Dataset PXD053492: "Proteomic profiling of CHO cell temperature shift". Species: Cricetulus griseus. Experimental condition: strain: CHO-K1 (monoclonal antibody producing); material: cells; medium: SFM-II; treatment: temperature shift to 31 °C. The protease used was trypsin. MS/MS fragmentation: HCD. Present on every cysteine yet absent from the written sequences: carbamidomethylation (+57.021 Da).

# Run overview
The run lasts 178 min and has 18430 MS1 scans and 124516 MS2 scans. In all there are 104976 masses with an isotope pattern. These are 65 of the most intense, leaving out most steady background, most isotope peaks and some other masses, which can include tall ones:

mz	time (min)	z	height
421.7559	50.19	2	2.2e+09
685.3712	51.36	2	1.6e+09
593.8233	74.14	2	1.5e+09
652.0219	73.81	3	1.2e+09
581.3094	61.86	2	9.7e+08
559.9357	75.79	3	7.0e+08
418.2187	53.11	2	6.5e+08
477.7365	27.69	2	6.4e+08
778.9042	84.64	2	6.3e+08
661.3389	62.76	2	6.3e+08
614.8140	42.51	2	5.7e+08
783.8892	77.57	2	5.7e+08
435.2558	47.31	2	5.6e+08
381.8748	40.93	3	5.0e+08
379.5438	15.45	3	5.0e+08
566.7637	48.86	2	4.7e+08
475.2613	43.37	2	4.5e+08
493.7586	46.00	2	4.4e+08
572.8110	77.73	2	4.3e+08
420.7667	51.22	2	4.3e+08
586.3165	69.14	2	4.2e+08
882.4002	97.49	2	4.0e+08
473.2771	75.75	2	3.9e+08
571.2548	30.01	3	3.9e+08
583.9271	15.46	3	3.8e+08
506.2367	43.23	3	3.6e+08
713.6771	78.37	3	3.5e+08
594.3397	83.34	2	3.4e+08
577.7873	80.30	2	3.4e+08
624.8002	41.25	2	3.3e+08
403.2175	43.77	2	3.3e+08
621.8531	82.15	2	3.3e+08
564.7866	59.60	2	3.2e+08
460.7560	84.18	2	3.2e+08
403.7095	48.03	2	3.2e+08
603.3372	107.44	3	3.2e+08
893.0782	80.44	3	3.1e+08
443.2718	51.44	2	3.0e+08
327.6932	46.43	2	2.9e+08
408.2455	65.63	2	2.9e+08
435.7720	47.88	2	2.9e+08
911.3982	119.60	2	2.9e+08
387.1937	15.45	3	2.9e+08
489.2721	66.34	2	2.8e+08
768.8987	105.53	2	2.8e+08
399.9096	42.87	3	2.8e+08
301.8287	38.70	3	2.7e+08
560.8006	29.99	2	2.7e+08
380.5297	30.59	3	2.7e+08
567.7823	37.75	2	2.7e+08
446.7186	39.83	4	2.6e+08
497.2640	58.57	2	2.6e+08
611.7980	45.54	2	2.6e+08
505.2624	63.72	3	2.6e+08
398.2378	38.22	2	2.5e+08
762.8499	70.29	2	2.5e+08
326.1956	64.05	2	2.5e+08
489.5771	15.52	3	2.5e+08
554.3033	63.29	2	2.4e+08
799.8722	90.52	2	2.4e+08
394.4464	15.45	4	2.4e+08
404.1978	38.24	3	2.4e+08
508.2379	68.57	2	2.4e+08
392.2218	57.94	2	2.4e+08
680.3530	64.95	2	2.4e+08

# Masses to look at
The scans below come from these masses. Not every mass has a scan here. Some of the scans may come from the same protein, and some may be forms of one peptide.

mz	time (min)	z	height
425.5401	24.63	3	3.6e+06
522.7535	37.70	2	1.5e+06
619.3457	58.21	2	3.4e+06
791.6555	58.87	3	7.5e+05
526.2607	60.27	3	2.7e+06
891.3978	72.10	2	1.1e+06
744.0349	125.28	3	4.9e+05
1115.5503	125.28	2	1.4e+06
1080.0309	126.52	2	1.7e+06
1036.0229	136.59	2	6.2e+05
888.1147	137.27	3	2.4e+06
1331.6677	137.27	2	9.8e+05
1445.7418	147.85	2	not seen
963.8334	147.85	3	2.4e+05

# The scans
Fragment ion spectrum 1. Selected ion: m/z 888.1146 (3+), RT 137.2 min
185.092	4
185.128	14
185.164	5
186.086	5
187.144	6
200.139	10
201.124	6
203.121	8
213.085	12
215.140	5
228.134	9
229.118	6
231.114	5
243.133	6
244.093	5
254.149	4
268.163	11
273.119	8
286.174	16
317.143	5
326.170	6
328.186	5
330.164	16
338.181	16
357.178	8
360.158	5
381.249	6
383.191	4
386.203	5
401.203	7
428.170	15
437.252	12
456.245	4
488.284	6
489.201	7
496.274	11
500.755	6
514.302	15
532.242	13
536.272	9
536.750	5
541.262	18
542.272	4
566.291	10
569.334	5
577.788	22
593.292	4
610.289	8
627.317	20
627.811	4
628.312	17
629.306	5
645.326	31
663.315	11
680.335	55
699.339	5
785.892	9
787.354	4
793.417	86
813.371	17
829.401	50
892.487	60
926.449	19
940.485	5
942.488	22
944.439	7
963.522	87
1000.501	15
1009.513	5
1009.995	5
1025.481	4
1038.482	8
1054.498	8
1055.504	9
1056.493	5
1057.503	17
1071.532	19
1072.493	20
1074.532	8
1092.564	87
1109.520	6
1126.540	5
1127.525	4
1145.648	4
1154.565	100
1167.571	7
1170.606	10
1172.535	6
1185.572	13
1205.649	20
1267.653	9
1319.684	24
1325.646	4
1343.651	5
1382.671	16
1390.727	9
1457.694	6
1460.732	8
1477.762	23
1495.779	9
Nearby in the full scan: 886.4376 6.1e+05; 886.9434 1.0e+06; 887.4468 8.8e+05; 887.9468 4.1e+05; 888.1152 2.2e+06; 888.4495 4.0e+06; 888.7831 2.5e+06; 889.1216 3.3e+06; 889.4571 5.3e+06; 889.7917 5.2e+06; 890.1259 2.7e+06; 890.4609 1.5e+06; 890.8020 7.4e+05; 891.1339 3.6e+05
Explained peaks:
185.092  int PS
185.128  b2
186.086  int AN
187.144  int TL-CO
200.139  int NL-CO
201.124  int IS
215.140  int TL
228.134  int NL
229.118  int LD
243.133  int LE
244.093  int DQ
268.163  b3-H2O
273.119  int SAN
286.174  b3
330.164  int TLD
338.181  y2
357.178  int DQI
360.158  int LDM
381.249  b4-H2O
386.203  int ISAN
401.203  int ATLD
437.252  y3
456.245  int VINE
496.274  b5-H2O
541.262  int PSDQI
566.291  y4
627.317  b6-H2O
645.326  b6
663.315  y5-NH3
680.335  y5
793.417  y6
829.401  b8
892.487  y7
944.439  b9
963.522  y8
1000.501  y18-H2O++
1009.513  y18++
1072.493  b10
1092.564  y9
1167.571  b11-H2O
1185.572  b11
1205.649  y10
1319.684  y11
1325.646  b13-H2O
1343.651  b13
1390.727  y12
1457.694  b14
1460.732  y13-NH3
1477.762  y13
Candidate peptides:
1. IATLDMPSDQISANLEAVINEVYR - 99%

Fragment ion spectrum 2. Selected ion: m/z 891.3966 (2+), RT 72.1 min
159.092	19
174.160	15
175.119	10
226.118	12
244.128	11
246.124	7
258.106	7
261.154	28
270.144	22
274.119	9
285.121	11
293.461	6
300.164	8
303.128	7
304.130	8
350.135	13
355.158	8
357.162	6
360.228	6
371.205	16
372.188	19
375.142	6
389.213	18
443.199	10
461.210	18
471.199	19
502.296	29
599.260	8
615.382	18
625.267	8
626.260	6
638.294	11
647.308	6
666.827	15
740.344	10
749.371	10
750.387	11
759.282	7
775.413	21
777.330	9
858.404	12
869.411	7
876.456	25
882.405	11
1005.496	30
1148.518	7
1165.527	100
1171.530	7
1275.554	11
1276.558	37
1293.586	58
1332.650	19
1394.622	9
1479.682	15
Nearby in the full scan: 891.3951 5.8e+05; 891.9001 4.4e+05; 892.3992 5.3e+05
Explained peaks:
159.092  Imm-W
244.128  y2-NH3
246.124  int SW-CO
261.154  y2
274.119  int SW
285.121  b4-H2O
303.128  b4
371.205  y3-H2O
372.188  y3-NH3
389.213  y3
471.199  b5-H2O
502.296  y4
599.260  b6-H2O
615.382  y5
638.294  y10-H2O++
647.308  y10++
740.344  y11++
759.282  b7-H2O
775.413  y6
876.456  y7
882.405  prec-H2O++
1005.496  y8
1148.518  y9-NH3
1165.527  y9
1276.558  y10-NH3
1293.586  y10
1479.682  y11
Candidate peptides:
1. AGSSWQCETCLLQNK - 99%

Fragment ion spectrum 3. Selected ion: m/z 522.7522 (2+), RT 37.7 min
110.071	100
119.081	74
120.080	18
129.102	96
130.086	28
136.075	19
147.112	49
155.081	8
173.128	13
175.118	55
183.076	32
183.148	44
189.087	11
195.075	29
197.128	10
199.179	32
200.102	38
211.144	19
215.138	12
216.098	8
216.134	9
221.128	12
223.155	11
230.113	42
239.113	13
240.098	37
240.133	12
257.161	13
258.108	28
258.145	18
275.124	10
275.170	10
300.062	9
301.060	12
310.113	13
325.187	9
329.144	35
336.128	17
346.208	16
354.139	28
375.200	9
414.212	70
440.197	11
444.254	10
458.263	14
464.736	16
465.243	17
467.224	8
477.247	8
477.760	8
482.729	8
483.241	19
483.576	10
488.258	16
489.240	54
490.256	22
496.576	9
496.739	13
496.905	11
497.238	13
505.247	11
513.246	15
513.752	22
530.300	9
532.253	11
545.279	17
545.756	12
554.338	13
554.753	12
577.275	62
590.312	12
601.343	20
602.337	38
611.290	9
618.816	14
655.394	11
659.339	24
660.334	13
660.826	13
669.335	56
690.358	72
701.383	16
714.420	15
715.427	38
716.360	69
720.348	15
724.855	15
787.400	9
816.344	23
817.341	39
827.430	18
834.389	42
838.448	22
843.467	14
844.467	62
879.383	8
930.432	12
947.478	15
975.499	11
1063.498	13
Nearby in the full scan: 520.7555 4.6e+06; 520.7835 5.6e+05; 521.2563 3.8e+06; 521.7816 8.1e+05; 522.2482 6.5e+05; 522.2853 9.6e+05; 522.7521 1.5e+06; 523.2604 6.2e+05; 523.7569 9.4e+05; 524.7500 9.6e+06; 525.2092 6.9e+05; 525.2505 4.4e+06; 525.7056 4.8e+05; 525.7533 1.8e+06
Explained peaks:
129.102  y1-H2O
130.086  y1-NH3
147.112  y1
183.076  b2-H2O
216.098  int SGA
230.113  a3
240.098  b3-H2O
258.108  b3
329.144  b4
375.200  y5
414.212  y12-NH3++
489.240  y7
513.752  prec-H2O++
602.337  y8
659.339  y9
716.360  y10
787.400  y11
Candidate peptides:
1. (+42.01)-ASGAGGIGGGGGGK - 99%
Looks chimeric with: AQEIALQNR (2+), giving y1 175.118, b2 200.102, y4 530.300, y5 601.343, y6 714.420, y7 843.467

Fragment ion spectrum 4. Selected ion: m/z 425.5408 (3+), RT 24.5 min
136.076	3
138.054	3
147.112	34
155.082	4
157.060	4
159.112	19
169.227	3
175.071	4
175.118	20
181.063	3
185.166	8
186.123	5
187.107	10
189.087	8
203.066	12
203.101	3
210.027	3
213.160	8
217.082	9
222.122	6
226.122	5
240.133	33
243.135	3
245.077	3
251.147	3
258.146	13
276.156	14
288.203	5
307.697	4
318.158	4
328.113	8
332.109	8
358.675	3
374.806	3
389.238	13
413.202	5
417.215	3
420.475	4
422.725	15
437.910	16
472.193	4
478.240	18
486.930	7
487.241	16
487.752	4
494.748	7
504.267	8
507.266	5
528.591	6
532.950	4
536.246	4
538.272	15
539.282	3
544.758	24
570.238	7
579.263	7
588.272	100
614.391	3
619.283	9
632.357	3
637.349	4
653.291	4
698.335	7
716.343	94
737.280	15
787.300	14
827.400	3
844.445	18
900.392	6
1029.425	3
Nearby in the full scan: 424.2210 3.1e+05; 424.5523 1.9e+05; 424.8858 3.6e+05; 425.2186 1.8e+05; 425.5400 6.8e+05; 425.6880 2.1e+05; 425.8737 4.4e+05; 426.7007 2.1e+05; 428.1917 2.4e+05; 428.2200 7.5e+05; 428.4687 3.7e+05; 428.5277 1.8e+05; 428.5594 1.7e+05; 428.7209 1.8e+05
Explained peaks:
147.112  y1
159.112  a2
175.071  int SD-CO
187.107  b2
203.066  int SD
217.082  int DE-CO
243.135  int IE
245.077  int DE
258.146  y2-H2O
276.156  y2
328.113  int PDD
332.109  int SDE
358.675  y6++
389.238  y3
422.725  y7++
478.240  y8-H2O++
487.241  y8++
504.267  y4
536.246  y9-NH3++
544.758  y9++
570.238  int PDDIE
579.263  y10-H2O++
588.272  y10++
619.283  y5
698.335  y6-H2O
716.343  y6
827.400  y7-NH3
844.445  y7
Candidate peptides:
1. VSDEKPDDIEK - 99%

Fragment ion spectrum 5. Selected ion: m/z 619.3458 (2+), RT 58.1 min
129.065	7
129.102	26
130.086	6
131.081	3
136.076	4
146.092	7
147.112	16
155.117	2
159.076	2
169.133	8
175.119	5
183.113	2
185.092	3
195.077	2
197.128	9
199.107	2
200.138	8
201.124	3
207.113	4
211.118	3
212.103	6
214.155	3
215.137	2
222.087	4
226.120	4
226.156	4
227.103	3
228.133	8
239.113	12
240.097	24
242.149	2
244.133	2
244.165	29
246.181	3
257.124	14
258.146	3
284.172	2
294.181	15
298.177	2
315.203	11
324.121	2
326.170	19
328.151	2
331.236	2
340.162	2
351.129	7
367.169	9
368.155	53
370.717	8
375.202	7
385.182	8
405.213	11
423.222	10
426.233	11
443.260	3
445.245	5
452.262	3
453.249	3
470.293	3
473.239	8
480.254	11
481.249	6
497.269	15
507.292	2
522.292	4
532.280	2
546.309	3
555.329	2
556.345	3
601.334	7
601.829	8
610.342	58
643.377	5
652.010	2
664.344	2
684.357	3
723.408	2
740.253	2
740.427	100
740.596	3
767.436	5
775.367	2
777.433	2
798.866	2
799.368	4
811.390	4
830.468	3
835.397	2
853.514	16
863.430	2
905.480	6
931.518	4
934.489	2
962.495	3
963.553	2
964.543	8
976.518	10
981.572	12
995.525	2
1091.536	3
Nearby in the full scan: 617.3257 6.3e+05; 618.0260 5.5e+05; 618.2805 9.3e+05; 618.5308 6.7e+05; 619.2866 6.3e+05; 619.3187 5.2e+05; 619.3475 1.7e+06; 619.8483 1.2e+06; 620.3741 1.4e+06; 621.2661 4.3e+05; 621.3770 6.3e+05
Explained peaks:
129.102  y1-H2O
130.086  y1-NH3
147.112  y1
183.113  int SL-H2O
185.092  int PS
201.124  int SL
214.155  int QL-CO
226.156  y2-H2O
239.113  b2-H2O
240.097  b2-NH3
242.149  int QL
244.165  y2
257.124  b2
298.177  y3-NH3
315.203  y3
367.169  b3-H2O
368.155  b3-NH3
370.717  y7++
385.182  b3
426.233  y4-NH3
443.260  y4
480.254  b4-H2O
497.269  int PSLQA
546.309  y10-H2O++
556.345  y5
610.342  prec-H2O++
643.377  y6
664.344  b6-H2O
723.408  y7-NH3
740.427  y7
853.514  y8
905.480  b8-H2O
963.553  y9-H2O
964.543  y9-NH3
976.518  b9-H2O
981.572  y9
Candidate peptides:
1. QQQLPSLQAPK - 99%

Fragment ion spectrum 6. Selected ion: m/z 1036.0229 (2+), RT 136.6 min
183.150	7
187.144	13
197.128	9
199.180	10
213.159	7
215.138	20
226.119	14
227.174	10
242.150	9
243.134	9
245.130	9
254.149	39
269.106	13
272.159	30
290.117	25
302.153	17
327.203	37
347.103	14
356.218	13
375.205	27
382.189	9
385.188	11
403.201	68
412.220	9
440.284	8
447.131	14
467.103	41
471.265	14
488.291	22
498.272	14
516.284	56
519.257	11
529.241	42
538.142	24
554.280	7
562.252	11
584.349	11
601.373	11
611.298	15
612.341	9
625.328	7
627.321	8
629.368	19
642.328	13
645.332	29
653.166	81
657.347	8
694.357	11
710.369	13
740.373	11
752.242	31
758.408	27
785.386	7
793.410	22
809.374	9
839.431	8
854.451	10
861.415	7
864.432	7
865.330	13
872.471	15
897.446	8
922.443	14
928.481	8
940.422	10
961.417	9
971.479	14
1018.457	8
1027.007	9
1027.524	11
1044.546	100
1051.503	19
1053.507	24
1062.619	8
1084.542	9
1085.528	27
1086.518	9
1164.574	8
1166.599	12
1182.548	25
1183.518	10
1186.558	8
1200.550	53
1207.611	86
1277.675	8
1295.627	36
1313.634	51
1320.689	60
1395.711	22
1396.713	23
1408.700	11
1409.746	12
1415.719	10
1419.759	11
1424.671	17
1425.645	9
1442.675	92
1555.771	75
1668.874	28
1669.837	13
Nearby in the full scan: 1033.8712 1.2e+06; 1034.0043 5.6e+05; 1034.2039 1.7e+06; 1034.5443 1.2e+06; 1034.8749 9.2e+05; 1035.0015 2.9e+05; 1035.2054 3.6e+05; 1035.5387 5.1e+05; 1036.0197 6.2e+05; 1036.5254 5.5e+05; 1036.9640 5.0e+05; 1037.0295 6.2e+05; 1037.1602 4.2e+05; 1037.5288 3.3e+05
Explained peaks:
187.144  a2
197.128  b2-H2O
199.180  int LL-CO
215.138  b2
227.174  int LL
243.134  y2-H2O
245.130  int ML
254.149  b3-H2O
269.106  int HM
272.159  b3
290.117  int TGM
302.153  int GML
356.218  int LLE
375.205  a4
382.189  int LHM
385.188  b4-H2O
403.201  b4
488.291  a5
498.272  b5-H2O
516.284  b5
529.241  y4
601.373  a6
629.368  b6
642.328  y5
758.408  b7
897.446  b16-NH3++
971.479  y8
1027.007  prec-H2O++
1027.524  prec-NH3++
1085.528  y9
1182.548  y10-H2O
1183.518  y10-NH3
1200.550  y10
1295.627  y11-H2O
1313.634  y11
1424.671  y12-H2O
1425.645  y12-NH3
1442.675  y12
1555.771  y13
Candidate peptides:
1. ITGMLLEIDNSELLHMLE - 99%

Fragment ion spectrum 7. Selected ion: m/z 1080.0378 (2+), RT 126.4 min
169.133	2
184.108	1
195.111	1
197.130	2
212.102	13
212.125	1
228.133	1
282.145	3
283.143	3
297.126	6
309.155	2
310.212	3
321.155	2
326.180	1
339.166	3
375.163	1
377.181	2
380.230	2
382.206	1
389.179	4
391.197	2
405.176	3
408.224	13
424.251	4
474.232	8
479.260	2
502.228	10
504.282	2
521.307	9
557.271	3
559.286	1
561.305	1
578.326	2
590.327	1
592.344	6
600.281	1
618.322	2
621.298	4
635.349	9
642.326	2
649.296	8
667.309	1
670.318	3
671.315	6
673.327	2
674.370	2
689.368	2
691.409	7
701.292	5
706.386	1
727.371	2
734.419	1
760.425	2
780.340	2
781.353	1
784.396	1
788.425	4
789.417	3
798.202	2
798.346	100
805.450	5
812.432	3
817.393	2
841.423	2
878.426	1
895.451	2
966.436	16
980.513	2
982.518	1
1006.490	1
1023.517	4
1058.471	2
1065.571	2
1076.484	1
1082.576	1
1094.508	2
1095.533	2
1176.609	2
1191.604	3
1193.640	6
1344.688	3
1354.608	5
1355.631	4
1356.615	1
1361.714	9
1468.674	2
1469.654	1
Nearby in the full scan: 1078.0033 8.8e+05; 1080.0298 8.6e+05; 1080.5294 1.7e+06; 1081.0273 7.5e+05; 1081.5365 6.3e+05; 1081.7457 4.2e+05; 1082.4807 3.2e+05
Explained peaks:
184.108  int PN-CO
195.111  int PP
212.102  int PN
228.133  int IN
282.145  int PPS
297.126  y2
309.155  int PNP
310.212  int PVI
339.166  int PPSG
375.163  int NPY
382.206  b4
389.179  int PYQ
405.176  int PSGY
408.224  int VPNP
424.251  int NPVI
479.260  b5
502.228  int PPSGY
521.307  int PNPVI
557.271  int PYQPA
561.305  b6-NH3
578.326  b6
635.349  int PNPVIN
649.296  int PPSGYF
691.409  b7
701.292  y6
780.340  y7-H2O
788.425  b8-NH3
798.346  y7
805.450  b8
966.436  y9
1065.571  b10
1076.484  y10-H2O
1176.609  b11-NH3
1344.688  b13-NH3
1354.608  y12
1361.714  b13
Candidate peptides:
1. AVPNPVINPYQPAPPSGYFM - 99%

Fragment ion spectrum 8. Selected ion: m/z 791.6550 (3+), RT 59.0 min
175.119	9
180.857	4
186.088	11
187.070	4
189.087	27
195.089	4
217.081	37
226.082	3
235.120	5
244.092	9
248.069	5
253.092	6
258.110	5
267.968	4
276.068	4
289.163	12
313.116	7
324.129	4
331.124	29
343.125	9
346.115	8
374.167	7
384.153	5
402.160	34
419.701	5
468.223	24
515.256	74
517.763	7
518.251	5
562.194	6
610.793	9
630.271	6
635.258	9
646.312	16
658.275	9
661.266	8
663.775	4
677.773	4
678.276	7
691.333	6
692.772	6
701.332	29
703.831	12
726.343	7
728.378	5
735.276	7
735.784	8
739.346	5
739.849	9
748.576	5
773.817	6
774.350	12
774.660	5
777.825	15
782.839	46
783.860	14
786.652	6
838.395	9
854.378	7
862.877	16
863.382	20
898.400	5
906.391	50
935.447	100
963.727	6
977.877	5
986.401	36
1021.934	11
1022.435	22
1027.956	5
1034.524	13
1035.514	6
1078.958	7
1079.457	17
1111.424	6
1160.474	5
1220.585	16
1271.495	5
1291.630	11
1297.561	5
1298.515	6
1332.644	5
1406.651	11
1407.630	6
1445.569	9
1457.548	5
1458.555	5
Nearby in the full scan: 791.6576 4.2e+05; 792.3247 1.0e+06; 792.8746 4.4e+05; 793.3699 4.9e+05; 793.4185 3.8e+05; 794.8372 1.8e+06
Explained peaks:
175.119  y1
186.088  int NA
187.070  int AD
189.087  a2
217.081  b2
226.082  int EN-H2O
235.120  int PH
244.092  int EN
248.069  int CS
258.110  int ADA
289.163  y2
313.116  b3-H2O
331.124  b3
346.115  int NAC
374.167  a4
384.153  b4-H2O
402.160  b4
419.701  y6++
468.223  y7++
515.256  y4
517.763  y8++
518.251  int PHWP
562.194  b5
610.793  y10++
646.312  y11++
701.332  y5
703.831  y12++
739.346  y13++
739.849  y13++ isotope
774.350  y14-NH3++
838.395  y6
854.378  y15-NH3++
862.877  y15++
863.382  y15++ isotope
906.391  y16++
935.447  y7
977.877  y17-NH3++
986.401  y17++
1021.934  y18++
1022.435  y18++ isotope
1034.524  y8
1078.958  y19++
1079.457  y19++ isotope
1220.585  y10
1291.630  y11
1406.651  y12
Candidate peptides:
1. SENACSCSADAGEVPHWPENR - 99%

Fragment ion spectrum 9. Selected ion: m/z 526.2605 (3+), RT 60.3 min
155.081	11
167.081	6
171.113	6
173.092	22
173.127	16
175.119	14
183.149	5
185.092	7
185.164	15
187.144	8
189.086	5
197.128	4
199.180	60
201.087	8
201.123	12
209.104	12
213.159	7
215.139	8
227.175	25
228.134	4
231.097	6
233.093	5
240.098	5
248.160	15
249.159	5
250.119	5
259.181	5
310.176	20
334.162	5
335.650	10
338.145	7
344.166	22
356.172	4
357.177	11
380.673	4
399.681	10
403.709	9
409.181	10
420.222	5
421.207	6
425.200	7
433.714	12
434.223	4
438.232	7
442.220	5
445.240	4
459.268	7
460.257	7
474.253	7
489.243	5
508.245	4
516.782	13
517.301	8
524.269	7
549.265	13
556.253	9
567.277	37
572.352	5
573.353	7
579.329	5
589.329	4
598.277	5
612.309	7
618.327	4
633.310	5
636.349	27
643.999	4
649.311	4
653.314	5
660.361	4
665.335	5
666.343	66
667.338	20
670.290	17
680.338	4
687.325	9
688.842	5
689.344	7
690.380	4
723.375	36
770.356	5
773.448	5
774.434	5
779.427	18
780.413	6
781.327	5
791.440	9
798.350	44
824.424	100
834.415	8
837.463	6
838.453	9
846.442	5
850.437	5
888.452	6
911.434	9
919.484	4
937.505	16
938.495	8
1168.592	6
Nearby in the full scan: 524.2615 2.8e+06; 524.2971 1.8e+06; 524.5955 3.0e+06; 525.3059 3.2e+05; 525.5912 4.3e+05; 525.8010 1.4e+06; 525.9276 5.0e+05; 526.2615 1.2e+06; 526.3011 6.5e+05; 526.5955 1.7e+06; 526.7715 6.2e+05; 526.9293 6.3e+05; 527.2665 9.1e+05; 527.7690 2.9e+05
Explained peaks:
173.092  a2
201.087  b2
310.176  y2
335.650  b6++
338.145  int EAH
356.172  int AHF
357.177  int VEQ
399.681  b7++
409.181  b4
420.222  y3-H2O
421.207  y3-NH3
438.232  y3
445.240  y7-H2O++
549.265  y4-H2O
556.253  b5
567.277  y4
649.311  y5-NH3
666.343  y5
670.290  b6
680.338  y11-NH3++
688.842  y11++
689.344  y11++ isotope
770.356  a7
779.427  y6
781.327  b7-NH3
798.350  b7
911.434  b8
1168.592  y9
Candidate peptides:
1. AEAHFNQLVEQYK - 99%
Looks chimeric with: LLTSGYLQR (2+), giving y1 175.119, b2 227.175, y5 636.349, y6 723.375, y7 824.424, y8 937.505

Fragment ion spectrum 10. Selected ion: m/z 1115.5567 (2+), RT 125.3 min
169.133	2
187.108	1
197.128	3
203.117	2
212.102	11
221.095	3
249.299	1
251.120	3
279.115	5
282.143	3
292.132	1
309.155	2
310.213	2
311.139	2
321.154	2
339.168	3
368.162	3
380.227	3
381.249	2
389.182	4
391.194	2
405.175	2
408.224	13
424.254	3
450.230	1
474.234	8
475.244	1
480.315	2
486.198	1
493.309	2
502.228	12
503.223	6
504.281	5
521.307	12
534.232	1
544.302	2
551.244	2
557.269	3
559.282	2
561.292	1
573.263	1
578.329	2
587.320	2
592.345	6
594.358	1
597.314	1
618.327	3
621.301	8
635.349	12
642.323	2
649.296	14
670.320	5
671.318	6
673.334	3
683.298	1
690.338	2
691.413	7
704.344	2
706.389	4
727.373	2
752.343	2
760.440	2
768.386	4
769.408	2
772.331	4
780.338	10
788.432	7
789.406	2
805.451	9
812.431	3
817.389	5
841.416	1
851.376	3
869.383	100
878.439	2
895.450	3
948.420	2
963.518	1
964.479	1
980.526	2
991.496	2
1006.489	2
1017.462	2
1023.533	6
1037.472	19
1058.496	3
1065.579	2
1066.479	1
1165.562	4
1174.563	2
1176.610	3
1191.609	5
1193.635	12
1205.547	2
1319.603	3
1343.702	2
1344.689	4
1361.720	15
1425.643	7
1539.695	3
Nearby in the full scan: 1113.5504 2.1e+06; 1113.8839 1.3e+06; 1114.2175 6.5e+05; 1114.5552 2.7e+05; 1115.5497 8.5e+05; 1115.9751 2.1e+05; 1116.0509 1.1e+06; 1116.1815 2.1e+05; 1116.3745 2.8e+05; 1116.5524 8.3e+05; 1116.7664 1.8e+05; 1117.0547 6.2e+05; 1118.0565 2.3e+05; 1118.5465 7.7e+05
Against scan 7, this peptide measures about 71.04 Da heavier. Recurring here: that scan's b6, b7, b8, b10 and b13. Shifted by that mass: scan 7's y2 to 368.162 (y3 here), y6 to 772.331 (y7 here), y7 to 869.383 (y8 here), y9 to 1037.472 (y10 here), y12 to 1425.643 (y13 here).
Explained peaks:
169.133  int VP-CO
197.128  int VP
212.102  int PN
221.095  y2
251.120  int FM-CO
279.115  int FM
282.143  int PPS
309.155  int PNP
310.213  int PVI
311.139  int YF
339.168  int PPSG
368.162  y3
389.182  int PYQ
405.175  int PSGY
408.224  int VPNP
424.254  int NPVI
502.228  int PPSGY
503.223  int NPYQ
521.307  int PNPVI
557.269  int PYQPA
578.329  b6
635.349  int PNPVIN
649.296  int PPSGYF
691.413  b7
772.331  y7
788.432  b8-NH3
805.451  b8
851.376  y8-H2O
869.383  y8
1037.472  y10
1065.579  b10
1176.610  b11-NH3
1193.635  b11
1343.702  b13-H2O
1344.689  b13-NH3
1361.720  b13
1425.643  y13
1539.695  y14
Candidate peptides:
1. AVPNPVINPYQPAPPSGYFMA - 90%

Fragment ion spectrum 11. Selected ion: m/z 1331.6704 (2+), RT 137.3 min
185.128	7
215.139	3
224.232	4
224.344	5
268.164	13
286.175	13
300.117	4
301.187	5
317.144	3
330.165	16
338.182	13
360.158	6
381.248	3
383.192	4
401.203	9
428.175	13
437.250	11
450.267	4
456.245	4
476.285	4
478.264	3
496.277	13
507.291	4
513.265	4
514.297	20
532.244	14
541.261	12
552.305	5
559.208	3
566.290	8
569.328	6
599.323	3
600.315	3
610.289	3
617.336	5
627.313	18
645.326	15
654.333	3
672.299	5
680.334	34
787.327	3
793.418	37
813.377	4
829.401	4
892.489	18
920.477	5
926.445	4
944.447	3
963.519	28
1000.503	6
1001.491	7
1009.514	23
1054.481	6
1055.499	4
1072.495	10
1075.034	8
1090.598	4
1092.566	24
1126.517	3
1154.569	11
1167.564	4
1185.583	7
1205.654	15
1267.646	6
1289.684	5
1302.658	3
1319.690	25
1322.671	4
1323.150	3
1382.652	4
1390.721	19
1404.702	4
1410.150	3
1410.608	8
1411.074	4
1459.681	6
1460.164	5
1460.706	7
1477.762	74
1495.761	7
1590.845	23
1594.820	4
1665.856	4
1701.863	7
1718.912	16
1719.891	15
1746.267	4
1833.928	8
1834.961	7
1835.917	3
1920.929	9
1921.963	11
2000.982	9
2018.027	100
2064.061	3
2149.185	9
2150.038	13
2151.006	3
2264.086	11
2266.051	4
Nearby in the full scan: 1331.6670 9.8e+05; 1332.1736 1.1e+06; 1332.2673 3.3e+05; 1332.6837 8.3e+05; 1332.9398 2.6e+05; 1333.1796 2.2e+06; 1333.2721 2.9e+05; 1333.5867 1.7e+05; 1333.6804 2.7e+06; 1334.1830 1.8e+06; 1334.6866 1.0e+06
Same neutral mass as scan 1, in a different charge state and at about the same time. Shared peaks include that scan's y7, y8, y9, y10, y11, y12, y13 and y18++.
Explained peaks:
185.128  b2
215.139  int TL
268.164  b3-H2O
286.175  b3
300.117  int PSD
330.165  int TLD
338.182  y2
360.158  int LDM
381.248  b4-H2O
401.203  int ATLD
428.175  int PSDQ
437.250  y3
456.245  int VINE
496.277  b5-H2O
541.261  int PSDQI
566.290  y4
617.336  a6
627.313  b6-H2O
645.326  b6
680.334  y5
793.418  y6
829.401  b8
892.489  y7
944.447  b9
963.519  y8
1000.503  y18-H2O++
1009.514  y18++
1054.481  b10-H2O
1072.495  b10
1075.034  y19++
1092.566  y9
1167.564  b11-H2O
1185.583  b11
1205.654  y10
1302.658  y11-NH3
1319.690  y11
1322.671  prec-H2O++
1323.150  prec-NH3++
1390.721  y12
1477.762  y13
1590.845  y14
1701.863  y15-NH3
1718.912  y15
1833.928  y16
2000.982  y18-NH3
2018.027  y18
2264.086  y20
Candidate peptides:
1. IATLDMPSDQISANLEAVINEVYR - 99%

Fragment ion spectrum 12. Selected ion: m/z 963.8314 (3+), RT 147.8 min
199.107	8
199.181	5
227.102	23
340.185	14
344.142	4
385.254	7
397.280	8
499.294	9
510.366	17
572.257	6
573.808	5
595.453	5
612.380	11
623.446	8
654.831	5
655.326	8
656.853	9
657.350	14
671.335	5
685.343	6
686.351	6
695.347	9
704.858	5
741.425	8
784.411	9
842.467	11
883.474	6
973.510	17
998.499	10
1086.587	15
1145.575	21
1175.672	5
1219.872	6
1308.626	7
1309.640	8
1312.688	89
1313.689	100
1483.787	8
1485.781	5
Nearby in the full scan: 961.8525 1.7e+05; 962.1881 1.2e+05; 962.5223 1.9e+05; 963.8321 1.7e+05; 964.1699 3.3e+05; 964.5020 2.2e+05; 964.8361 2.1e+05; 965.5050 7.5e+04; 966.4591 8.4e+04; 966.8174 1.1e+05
Explained peaks:
199.107  int PE-CO
199.181  a2
227.102  int PE
340.185  int PEI
344.142  int LDD
385.254  y3
499.294  y4
612.380  y5
656.853  y11++
685.343  b6
741.425  y6
784.411  b7
842.467  y7
883.474  b8
973.510  y8
998.499  b9
1086.587  y9
1145.575  b10
1308.626  b11
1309.640  b11 isotope
1312.688  y11
1313.689  y11 isotope
Candidate peptides:
1. ILDDEVVVDFYVAVPEIMTELNPLR - 99%

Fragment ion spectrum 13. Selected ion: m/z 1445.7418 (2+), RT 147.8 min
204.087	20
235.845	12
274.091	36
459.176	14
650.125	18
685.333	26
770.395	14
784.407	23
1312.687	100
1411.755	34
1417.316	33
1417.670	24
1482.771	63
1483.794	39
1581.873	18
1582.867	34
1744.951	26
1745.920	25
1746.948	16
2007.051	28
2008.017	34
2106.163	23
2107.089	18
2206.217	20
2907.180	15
Explained peaks:
685.333  b6
784.407  b7
1312.687  y11
1411.755  y12
1482.771  y13
1581.873  y14
1582.867  y14 isotope
1744.951  y15
2007.051  y17
Candidate peptides:
1. ILDDEVVVDFYVAVPEIMTELNPLR picked at isotope +1 - 90%

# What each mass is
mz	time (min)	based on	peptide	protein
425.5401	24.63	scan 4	VSDEKPDDIEK	Large ribosomal subunit protein uL1m (A0A9J7EZS7)
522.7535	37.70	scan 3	(+42.01)-ASGAGGIGGGGGGK	Nup153
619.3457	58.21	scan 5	QQQLPSLQAPK	Rbm28
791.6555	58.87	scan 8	SENACSCSADAGEVPHWPENR	Nup153
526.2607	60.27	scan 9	AEAHFNQLVEQYK	Rbm28
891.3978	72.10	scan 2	AGSSWQCETCLLQNK	Nup153
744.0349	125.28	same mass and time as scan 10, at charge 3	AVPNPVINPYQPAPPSGYFMA	Pabpc1
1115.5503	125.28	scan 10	AVPNPVINPYQPAPPSGYFMA	Pabpc1
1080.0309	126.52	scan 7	AVPNPVINPYQPAPPSGYFM	Pabpc1
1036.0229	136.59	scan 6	ITGMLLEIDNSELLHMLE	Pabpc1
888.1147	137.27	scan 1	IATLDMPSDQISANLEAVINEVYR	Large ribosomal subunit protein uL1m (A0A9J7EZS7)
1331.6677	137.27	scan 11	IATLDMPSDQISANLEAVINEVYR	Large ribosomal subunit protein uL1m (A0A9J7EZS7)
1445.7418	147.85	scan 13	ILDDEVVVDFYVAVPEIMTELNPLR picked at isotope +1	Large ribosomal subunit protein uL1m (A0A9J7EZS7)
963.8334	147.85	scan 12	ILDDEVVVDFYVAVPEIMTELNPLR	Large ribosomal subunit protein uL1m (A0A9J7EZS7)

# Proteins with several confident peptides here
- Scans 1, 4, 11, 12 and 13: 3 peptides of Large ribosomal subunit protein uL1m (LOC100760353, A0A9J7EZS7). These scans cover residues 70-80, 196-220 and 266-289 of its 330 residues.
- Scans 2, 3 and 8: 3 peptides of Nuclear pore complex protein Nup153 (Nup153, A0A8C2MQX2). These scans cover residues 2-15, 62-82 and 654-668 of its 1466 residues.
- Scans 5 and 9: 2 peptides of RNA-binding protein 28 (Rbm28, A0A3L7IIC6). These scans cover residues 728-738 and 746-758 of its 779 residues.
- Scans 6, 7 and 10: 3 peptides of Polyadenylate-binding protein (Pabpc1, A0A3L7ISI1). These scans cover residues 391-411 and 581-598 of its 636 residues.